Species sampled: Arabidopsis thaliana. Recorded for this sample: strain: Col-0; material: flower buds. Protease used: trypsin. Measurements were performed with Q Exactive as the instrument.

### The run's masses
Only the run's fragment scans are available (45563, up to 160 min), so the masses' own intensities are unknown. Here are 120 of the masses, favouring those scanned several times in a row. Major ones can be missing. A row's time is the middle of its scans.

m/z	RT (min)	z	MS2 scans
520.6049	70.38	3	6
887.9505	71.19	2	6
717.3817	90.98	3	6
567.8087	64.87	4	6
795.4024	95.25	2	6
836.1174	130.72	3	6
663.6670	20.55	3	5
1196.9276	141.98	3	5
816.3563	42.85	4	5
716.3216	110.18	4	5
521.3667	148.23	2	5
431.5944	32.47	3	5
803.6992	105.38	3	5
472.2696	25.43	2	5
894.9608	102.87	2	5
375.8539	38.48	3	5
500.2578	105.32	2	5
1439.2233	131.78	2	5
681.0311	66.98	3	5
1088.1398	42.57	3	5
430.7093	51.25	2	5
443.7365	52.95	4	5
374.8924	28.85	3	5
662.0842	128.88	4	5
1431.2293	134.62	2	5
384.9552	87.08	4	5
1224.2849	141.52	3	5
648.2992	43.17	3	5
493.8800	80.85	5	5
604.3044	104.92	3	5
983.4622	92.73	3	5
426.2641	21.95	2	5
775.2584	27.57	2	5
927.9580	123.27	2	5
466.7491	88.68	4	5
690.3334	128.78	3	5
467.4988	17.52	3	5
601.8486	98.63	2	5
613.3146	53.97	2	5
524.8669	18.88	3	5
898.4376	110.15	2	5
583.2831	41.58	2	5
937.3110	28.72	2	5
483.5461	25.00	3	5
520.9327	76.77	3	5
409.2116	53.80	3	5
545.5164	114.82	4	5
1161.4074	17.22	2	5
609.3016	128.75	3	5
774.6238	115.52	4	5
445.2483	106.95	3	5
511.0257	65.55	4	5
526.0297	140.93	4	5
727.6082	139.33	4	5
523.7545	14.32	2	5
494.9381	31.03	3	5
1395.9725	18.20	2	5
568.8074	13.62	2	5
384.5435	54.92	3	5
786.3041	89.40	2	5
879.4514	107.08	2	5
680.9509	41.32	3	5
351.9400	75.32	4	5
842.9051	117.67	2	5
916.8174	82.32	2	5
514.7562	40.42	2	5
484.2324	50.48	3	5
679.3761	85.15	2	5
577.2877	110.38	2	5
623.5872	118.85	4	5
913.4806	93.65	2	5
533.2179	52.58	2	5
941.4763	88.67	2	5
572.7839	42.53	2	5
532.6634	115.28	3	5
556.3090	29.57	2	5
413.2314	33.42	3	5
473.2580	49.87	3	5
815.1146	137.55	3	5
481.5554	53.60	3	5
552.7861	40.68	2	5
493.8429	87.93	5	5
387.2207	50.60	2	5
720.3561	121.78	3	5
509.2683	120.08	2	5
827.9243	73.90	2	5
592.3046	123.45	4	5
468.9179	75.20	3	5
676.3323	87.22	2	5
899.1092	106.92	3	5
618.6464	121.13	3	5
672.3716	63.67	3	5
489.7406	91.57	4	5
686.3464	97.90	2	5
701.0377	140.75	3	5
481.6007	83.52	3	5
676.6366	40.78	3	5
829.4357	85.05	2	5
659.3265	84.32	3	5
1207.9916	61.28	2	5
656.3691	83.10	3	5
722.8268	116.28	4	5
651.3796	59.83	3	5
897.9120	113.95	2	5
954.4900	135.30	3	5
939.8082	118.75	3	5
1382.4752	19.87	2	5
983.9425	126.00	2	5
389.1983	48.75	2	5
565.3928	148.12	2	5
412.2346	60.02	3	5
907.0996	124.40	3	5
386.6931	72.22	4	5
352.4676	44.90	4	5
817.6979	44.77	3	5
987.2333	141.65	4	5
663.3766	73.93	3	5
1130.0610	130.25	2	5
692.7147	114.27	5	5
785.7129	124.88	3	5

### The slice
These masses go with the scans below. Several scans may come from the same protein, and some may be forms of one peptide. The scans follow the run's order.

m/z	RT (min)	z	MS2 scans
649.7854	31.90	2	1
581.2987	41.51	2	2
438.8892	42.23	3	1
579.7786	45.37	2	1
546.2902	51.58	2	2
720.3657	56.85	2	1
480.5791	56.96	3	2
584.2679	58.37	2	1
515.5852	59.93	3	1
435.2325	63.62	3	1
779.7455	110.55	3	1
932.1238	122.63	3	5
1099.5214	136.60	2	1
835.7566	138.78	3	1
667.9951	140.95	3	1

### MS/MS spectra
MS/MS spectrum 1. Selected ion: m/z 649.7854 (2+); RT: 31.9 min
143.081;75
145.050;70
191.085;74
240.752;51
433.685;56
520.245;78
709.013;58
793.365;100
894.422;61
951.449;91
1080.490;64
Possible identities:
1) SMEGTSSVGNSSR, probability 90%
Annotation:
- a2, 191.09
- y5, 520.25
- y8, 793.37
- y9, 894.42
- y10, 951.45
- y11, 1080.49

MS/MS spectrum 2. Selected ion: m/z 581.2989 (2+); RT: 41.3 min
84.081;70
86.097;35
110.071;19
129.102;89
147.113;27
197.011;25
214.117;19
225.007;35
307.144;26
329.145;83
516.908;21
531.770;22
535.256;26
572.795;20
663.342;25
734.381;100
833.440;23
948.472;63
Possible identities:
1) VNDVAKDIC[Carbamidomethyl]K, probability 99%
Annotation:
- Imm-K-NH3, 84.08
- Imm-L/I, 86.10
- y1-H2O, 129.10
- y1, 147.11
- b2, 214.12
- y2, 307.14
- b3, 329.15
- y9++, 531.77
- y4, 535.26
- prec-NH3++, 572.80
- y5, 663.34
- y6, 734.38
- y7, 833.44
- y8, 948.47

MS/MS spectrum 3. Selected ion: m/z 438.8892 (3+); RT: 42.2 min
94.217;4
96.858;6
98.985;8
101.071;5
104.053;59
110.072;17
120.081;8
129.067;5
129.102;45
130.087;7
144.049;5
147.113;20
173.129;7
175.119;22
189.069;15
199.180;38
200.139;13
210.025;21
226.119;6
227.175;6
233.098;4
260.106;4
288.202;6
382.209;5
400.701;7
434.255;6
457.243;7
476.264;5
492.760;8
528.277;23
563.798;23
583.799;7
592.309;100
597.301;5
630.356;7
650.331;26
Possible identities:
1) MGAAAIHMSNRR, probability 99%
Annotation:
- internal GA-CO, 101.07
- Imm-M, 104.05
- Imm-H, 110.07
- internal GA, 129.07
- y1, 175.12
- b2, 189.07
- b3, 260.11
- y6++, 400.70
- y7++, 457.24
- y8++, 492.76
- y9++, 528.28
- y10++, 563.80
- y11-NH3++, 583.80
- y11++, 592.31

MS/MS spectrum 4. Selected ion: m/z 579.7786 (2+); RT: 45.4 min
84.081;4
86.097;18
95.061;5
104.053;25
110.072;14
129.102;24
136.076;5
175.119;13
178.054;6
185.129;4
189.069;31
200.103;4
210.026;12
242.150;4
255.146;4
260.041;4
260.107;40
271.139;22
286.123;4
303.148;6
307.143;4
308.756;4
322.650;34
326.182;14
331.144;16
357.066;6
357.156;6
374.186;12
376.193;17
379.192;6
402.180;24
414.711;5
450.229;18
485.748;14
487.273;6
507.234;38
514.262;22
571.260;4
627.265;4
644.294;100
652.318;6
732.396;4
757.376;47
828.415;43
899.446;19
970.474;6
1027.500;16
Compared with scan 3, this peptide measures about 156.10 Da lighter. Shared peaks include scan 3's b2, b3 and y1. Moved by the same mass, divided by the ion's charge: scan 3's y6++ to 322.65 (y5++ here), y7++ to 379.19 (y6++ here), y8++ to 414.71 (y7++ here), y9++ to 450.23 (y8++ here), y10++ to 485.75 (y9++ here).
Possible identities:
1) MGAAAIHMSNR, probability 99%
Annotation:
- Imm-L/I, 86.10
- Imm-M, 104.05
- Imm-H, 110.07
- y1, 175.12
- internal AI, 185.13
- b2, 189.07
- internal GAA, 200.10
- b3, 260.11
- internal GAAA, 271.14
- a4, 303.15
- y5++, 322.65
- b4, 331.14
- a5, 374.19
- y3, 376.19
- y6++, 379.19
- b5, 402.18
- y7++, 414.71
- y8++, 450.23
- y9++, 485.75
- y4, 507.23
- y10++, 514.26
- prec-NH3++, 571.26
- y5-NH3, 627.27
- y5, 644.29
- b7, 652.32
- y6, 757.38
- y7, 828.42
- y8, 899.45

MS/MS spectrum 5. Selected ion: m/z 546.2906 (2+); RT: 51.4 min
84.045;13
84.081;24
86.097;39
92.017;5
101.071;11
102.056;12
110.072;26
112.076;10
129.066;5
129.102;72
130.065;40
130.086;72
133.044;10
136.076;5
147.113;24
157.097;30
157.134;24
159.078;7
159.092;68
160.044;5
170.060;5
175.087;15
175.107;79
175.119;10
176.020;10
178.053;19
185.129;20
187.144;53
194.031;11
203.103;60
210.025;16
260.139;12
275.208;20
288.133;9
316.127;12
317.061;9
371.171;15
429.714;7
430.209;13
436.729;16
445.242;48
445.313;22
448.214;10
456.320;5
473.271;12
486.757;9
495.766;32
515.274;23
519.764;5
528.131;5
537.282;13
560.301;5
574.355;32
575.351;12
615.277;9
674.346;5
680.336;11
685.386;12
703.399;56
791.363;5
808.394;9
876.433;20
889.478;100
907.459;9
Possible identities:
1) TTWEEGLKK, probability 99%
Annotation:
- Imm-E-H2O, 84.05
- Imm-K-NH3, 84.08
- Imm-L/I, 86.10
- Imm-E, 102.06
- y1-H2O, 129.10
- y1-NH3, 130.09
- y1, 147.11
- Imm-W, 159.09
- a2, 175.11
- b2, 203.10
- internal TW-CO, 260.14
- y2, 275.21
- internal TW, 288.13
- internal WE, 316.13
- b3-H2O, 371.17
- y7-NH3++, 436.73
- y7++, 445.24
- y4, 445.31
- y8-H2O++, 486.76
- y8++, 495.77
- prec-H2O++, 537.28
- y5, 574.36
- y6-H2O, 685.39
- y6, 703.40
- y7, 889.48

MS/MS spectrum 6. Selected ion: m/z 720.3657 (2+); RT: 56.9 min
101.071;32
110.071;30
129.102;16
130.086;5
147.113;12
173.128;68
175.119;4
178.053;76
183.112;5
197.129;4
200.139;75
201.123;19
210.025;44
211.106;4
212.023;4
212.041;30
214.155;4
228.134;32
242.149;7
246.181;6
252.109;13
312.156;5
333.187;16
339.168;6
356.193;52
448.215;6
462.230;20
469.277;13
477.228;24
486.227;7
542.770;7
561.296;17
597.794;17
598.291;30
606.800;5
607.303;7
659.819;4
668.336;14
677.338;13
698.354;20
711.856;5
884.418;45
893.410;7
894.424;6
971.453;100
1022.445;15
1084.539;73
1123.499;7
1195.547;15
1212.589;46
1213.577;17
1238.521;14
Possible identities:
1) NLQLSGEHVEASR, probability 99%
Annotation:
- Imm-Q, 101.07
- Imm-H, 110.07
- internal LS-CO, 173.13
- y1, 175.12
- internal LS-H2O, 183.11
- a2, 200.14
- internal LS, 201.12
- b2-NH3, 211.11
- internal LQ-CO, 214.16
- b2, 228.13
- internal LQ, 242.15
- y3, 333.19
- b3-NH3, 339.17
- b3, 356.19
- y4, 462.23
- b4, 469.28
- y9-H2O++, 477.23
- y9++, 486.23
- y10++, 542.77
- y5, 561.30
- y11-H2O++, 597.79
- y11-NH3++, 598.29
- y11++, 606.80
- y6, 698.35
- prec-NH3++, 711.86
- y8, 884.42
- y9, 971.45
- y10, 1084.54
- y11-NH3, 1195.55
- y11, 1212.59

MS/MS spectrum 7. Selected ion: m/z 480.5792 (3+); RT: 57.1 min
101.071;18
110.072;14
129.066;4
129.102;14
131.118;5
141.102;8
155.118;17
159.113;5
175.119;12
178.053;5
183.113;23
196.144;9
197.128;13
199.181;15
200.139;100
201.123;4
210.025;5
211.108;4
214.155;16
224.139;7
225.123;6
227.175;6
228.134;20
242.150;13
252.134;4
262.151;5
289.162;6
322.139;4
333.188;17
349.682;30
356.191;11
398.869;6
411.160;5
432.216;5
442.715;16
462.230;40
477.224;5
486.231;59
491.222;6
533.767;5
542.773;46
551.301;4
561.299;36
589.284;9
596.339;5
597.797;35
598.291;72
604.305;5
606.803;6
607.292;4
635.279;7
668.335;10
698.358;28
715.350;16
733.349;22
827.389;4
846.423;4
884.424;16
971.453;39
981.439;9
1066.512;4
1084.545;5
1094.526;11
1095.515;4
The same neutral mass as scan 6, in a different charge state and at about the same time. Recurring here: scan 6's y5, y6, y8, y9, y9++, y10, y10++ and y11++.
Possible identities:
1) NLQLSGEHVEASR, probability 99%
Annotation:
- Imm-Q, 101.07
- Imm-H, 110.07
- y1, 175.12
- internal LS-H2O, 183.11
- a2, 200.14
- internal LS, 201.12
- b2-NH3, 211.11
- internal LQ-CO, 214.16
- b2, 228.13
- internal LQ, 242.15
- y2, 262.15
- y3, 333.19
- y6++, 349.68
- b3, 356.19
- internal SGEH, 411.16
- y8++, 442.72
- y4, 462.23
- y9-H2O++, 477.22
- y9++, 486.23
- y10-H2O++, 533.77
- y10++, 542.77
- y5, 561.30
- y11-H2O++, 597.80
- y11-NH3++, 598.29
- y11++, 606.80
- y6, 698.36
- y8, 884.42
- y9, 971.45
- y10, 1084.55

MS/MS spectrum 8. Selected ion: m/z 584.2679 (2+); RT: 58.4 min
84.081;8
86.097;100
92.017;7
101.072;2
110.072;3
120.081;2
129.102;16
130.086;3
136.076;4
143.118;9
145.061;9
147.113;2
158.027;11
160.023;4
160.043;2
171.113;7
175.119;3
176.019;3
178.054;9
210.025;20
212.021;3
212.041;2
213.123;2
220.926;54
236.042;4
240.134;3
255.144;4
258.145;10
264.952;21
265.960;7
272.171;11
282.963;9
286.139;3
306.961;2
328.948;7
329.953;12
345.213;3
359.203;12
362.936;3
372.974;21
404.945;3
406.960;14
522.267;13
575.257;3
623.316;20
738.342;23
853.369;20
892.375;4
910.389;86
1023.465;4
Possible identities:
1) SGLGDDTYSPR, probability 99%
Annotation:
- Imm-L/I, 86.10
- Imm-Y, 136.08
- internal GL-CO, 143.12
- b2, 145.06
- internal GL, 171.11
- y1, 175.12
- b3-H2O, 240.13
- y2-NH3, 255.14
- b3, 258.15
- y2, 272.17
- internal LGD, 286.14
- y3, 359.20
- y4, 522.27
- prec-H2O++, 575.26
- y5, 623.32
- y6, 738.34
- y7, 853.37
- y8-H2O, 892.38
- y8, 910.39
- y9, 1023.47

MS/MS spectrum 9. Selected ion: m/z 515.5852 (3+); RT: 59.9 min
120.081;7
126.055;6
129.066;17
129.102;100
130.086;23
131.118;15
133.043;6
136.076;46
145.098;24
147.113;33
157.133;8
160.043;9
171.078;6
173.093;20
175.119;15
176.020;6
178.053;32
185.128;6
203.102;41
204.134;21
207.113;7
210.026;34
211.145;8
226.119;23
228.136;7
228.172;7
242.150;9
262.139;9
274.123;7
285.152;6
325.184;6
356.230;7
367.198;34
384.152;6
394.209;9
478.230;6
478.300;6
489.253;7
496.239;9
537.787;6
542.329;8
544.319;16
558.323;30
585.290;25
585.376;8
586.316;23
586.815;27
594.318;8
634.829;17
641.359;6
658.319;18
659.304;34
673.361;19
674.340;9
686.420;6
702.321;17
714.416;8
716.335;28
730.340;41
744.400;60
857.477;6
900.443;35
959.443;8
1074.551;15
Possible identities:
1) IC[Carbamidomethyl]DKQGIAYEYGK, probability 99%
Annotation:
- y1-H2O, 129.10
- y1-NH3, 130.09
- Imm-C(cam), 133.04
- Imm-Y, 136.08
- y1, 147.11
- y2, 204.13
- internal GIA, 242.15
- b2, 274.12
- y3, 367.20
- y4-H2O, 478.23
- y4, 496.24
- y5, 659.30
- b6, 702.32
- y12++, 716.34
- y6, 730.34
- y8, 900.44

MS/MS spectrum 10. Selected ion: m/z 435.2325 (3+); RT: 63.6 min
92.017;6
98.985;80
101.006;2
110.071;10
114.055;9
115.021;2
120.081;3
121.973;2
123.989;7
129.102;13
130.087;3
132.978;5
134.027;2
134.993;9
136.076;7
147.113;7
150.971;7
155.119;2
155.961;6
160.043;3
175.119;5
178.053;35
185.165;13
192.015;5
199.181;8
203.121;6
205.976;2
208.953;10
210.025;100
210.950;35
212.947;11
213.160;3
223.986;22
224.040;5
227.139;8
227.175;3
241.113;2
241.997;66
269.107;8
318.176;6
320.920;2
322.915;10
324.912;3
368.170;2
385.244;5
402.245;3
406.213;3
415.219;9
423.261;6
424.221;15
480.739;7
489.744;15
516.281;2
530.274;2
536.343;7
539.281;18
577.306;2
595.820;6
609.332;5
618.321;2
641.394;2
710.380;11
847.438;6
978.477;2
Possible identities:
1) [Acetyl]-ALVMHTYKGNK, probability 99%
Annotation:
- Imm-H, 110.07
- b1, 114.06
- y1-H2O, 129.10
- y1-NH3, 130.09
- Imm-Y, 136.08
- y1, 147.11
- b2, 227.14
- y3, 318.18
- y7-H2O++, 415.22
- y7++, 424.22
- y8-H2O++, 480.74
- y8++, 489.74
- y9-H2O++, 530.27
- y9++, 539.28
- y10++, 595.82
- y5, 609.33
- y6, 710.38
- y7, 847.44
- y8, 978.48

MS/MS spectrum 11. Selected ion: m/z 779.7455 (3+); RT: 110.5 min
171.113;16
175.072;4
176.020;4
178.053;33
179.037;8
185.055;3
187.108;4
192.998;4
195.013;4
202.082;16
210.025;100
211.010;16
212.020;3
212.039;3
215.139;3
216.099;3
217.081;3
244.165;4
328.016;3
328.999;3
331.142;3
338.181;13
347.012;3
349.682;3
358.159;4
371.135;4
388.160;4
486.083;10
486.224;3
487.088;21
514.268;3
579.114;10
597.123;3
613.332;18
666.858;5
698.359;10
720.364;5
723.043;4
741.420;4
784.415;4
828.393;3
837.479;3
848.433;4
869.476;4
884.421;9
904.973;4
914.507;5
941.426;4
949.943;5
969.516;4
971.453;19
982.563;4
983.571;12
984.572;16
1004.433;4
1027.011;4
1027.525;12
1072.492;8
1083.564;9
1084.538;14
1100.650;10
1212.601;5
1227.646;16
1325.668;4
Possible identities:
1) AVIDELQKNLQLSGEHVEASR at M+1, probability 99%
Annotation:
- b2, 171.11
- y6++, 349.68
- internal IDE, 358.16
- y9++, 486.22
- y6, 698.36
- y13++, 720.36
- y14++, 784.42
- y15++, 848.43
- y8, 884.42
- y16++, 904.97
- y17++, 969.52
- y9, 971.45
- y18++, 1027.01
- y19++, 1083.56
- y10, 1084.54
- y11, 1212.60
- y12, 1325.67

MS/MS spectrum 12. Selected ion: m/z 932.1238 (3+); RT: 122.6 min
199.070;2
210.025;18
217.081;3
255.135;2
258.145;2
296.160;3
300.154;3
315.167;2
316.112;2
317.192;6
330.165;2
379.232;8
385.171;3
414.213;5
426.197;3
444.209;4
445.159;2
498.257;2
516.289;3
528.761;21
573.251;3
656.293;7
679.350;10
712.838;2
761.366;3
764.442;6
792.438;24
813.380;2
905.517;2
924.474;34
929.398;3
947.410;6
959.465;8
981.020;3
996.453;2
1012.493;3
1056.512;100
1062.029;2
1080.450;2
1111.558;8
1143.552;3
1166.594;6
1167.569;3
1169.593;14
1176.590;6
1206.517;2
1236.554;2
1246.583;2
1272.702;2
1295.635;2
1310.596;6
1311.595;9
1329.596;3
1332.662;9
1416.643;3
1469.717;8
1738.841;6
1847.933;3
Possible identities:
1) SGLGEETC[Carbamidomethyl]LPPAIHYIPPTPTMDAAR, probability 99%
Annotation:
- b3, 258.15
- internal PPT, 296.16
- internal LGE, 300.15
- b4, 315.17
- internal GEE, 316.11
- y3, 317.19
- internal LPPA, 379.23
- y4-H2O, 414.21
- b5-H2O, 426.20
- b5, 444.21
- internal PPAIH, 516.29
- y10++, 528.76
- b6, 573.25
- b7-H2O, 656.29
- internal PPAIHY, 679.35
- y7, 761.37
- b15++, 813.38
- y17++, 924.47
- b9-H2O, 929.40
- b9, 947.41
- y9, 959.47
- y18++, 981.02
- y10, 1056.51
- y20++, 1111.56
- y21-NH3++, 1167.57
- y11, 1169.59
- y12, 1332.66
- y13, 1469.72
- b16, 1738.84
- y17, 1847.93

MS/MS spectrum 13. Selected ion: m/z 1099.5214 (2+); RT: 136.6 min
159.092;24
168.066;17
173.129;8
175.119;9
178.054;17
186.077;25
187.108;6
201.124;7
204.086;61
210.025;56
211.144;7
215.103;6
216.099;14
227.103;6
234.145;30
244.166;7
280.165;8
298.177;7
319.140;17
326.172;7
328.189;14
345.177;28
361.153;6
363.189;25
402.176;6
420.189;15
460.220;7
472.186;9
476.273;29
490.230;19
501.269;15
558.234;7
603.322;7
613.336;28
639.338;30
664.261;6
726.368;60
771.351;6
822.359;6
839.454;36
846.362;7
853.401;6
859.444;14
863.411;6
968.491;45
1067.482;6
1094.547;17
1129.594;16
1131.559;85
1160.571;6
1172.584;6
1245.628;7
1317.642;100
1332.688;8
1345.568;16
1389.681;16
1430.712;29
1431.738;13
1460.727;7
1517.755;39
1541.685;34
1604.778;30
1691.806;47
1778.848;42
Possible identities:
1) FGNTSSSSLWYELSYIESK, probability 99%
Annotation:
- Imm-W, 159.09
- internal SL-CO, 173.13
- internal SL, 201.12
- internal NT, 216.10
- y2, 234.15
- b3, 319.14
- y3-H2O, 345.18
- y3, 363.19
- b4-H2O, 402.18
- b4, 420.19
- y4, 476.27
- y5, 639.34
- b7-NH3, 664.26
- y6, 726.37
- y7, 839.45
- y8, 968.49
- b10, 1067.48
- y9, 1131.56
- y10, 1317.64
- y11, 1430.71
- y12, 1517.76
- b14-H2O, 1541.69
- y13, 1604.78
- y14, 1691.81
- y15, 1778.85

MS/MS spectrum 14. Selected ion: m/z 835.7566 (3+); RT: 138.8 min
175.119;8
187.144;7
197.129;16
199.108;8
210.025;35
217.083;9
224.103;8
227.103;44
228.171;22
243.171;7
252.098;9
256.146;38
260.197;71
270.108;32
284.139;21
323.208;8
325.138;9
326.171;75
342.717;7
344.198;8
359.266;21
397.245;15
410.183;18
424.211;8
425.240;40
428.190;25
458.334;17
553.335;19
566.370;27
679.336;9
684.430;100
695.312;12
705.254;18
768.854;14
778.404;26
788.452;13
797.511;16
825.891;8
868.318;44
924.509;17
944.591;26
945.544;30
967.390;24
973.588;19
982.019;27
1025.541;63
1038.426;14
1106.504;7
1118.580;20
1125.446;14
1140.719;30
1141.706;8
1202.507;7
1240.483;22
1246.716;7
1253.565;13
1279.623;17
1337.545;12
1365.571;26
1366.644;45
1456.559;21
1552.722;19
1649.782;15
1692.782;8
Possible identities:
1) DGPWSDC[Carbamidomethyl]IDRYPVFIPEVVKL, probability 99%
Annotation:
- y2-NH3, 243.17
- b3-H2O, 252.10
- y2, 260.20
- b3, 270.11
- internal PEV, 326.17
- y6++, 342.72
- internal PVF, 344.20
- y3, 359.27
- internal PEVV, 425.24
- internal GPWS, 428.19
- y4, 458.33
- internal PEVVK, 553.34
- y6, 684.43
- y19+++, 778.40
- y7, 797.51
- y15++, 924.51
- y8, 944.59
- y16++, 982.02
- y17++, 1025.54
- y18++, 1118.58
- y10, 1140.72
- b10, 1202.51
- b11, 1365.57

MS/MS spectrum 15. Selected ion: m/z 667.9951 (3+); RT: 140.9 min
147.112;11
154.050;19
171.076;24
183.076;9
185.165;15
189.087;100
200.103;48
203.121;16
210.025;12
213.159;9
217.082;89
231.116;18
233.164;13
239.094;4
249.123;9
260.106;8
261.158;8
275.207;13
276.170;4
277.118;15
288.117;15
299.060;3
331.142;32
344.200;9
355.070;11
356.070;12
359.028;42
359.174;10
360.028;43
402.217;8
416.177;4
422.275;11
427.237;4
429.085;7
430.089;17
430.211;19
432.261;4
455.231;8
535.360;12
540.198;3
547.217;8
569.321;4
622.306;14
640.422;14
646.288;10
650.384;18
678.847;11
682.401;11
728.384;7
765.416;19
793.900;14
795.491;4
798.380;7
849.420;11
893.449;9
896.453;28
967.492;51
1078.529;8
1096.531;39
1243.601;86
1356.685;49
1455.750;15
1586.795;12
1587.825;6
Possible identities:
1) SEAQMVIFEAMDDLFKK, probability 99%
Annotation:
- y1, 147.11
- internal VI-CO, 185.17
- a2, 189.09
- internal AQ, 200.10
- internal MV-CO, 203.12
- internal VI, 213.16
- b2, 217.08
- internal MV, 231.12
- internal IF-CO, 233.16
- internal FE-CO, 249.12
- internal QM, 260.11
- internal IF, 261.16
- y2, 275.21
- internal FK, 276.17
- internal FE, 277.12
- b3, 288.12
- internal AQM, 331.14
- internal MVI, 344.20
- internal QMV, 359.17
- b4, 416.18
- y3, 422.28
- internal AQMV, 430.21
- y4, 535.36
- b5, 547.22
- y10++, 622.31
- b6, 646.29
- y5, 650.38
- y11++, 678.85
- y12++, 728.38
- y6, 765.42
- y13++, 793.90
- y14-NH3++, 849.42
- y15++, 893.45
- y7, 896.45
- y8, 967.49
- y9-H2O, 1078.53
- y9, 1096.53
- y10, 1243.60
- y11, 1356.69
- y12, 1455.75
- y13, 1586.80

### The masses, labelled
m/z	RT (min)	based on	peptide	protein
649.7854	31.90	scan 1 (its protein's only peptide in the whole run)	SMEGTSSVGNSSR	ABCB11 (rests on one peptide)
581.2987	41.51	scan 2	VNDVAKDIC[Carbamidomethyl]K	RHM1
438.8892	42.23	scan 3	MGAAAIHMSNRR	CUT1
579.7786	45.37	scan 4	MGAAAIHMSNR	CUT1
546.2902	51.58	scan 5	TTWEEGLKK	RHM1
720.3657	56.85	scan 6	NLQLSGEHVEASR	CUT1 (or a close relative)
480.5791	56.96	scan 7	NLQLSGEHVEASR	CUT1 (or a close relative)
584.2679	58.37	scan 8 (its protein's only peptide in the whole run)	SGLGDDTYSPR	HIC (or a close relative) (rests on one peptide)
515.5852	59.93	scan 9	IC[Carbamidomethyl]DKQGIAYEYGK	RHM1
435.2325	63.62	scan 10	[Acetyl]-ALVMHTYKGNK	At1g57720
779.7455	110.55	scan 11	AVIDELQKNLQLSGEHVEASR at M+1	CUT1 (or a close relative)
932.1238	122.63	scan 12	SGLGEETC[Carbamidomethyl]LPPAIHYIPPTPTMDAAR	CUT1
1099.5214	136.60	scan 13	FGNTSSSSLWYELSYIESK	CUT1
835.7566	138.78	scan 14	DGPWSDC[Carbamidomethyl]IDRYPVFIPEVVKL	CUT1
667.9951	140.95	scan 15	SEAQMVIFEAMDDLFKK	CUT1

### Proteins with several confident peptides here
- Scans 2, 5 and 9: 3 peptides of Trifunctional UDP-glucose 4,6-dehydratase/UDP-4-keto-6-deoxy-D-glucose 3,5-epimerase/UDP-4-keto-L-rhamnose-reductase RHM1 (RHM1, Q9SYM5). These scans cover residues 258-267, 306-314 and 403-415 of its 669 residues.
- Scans 3, 4, 6, 7, 11, 12, 13, 14 and 15: 8 peptides of 3-ketoacyl-CoA synthase 6 (CUT1, Q9XF43). These scans cover residues 135-177, 276-287, 397-417, 423-441 and 477-497 of its 497 residues. 2 of the peptides could also come from a close relative.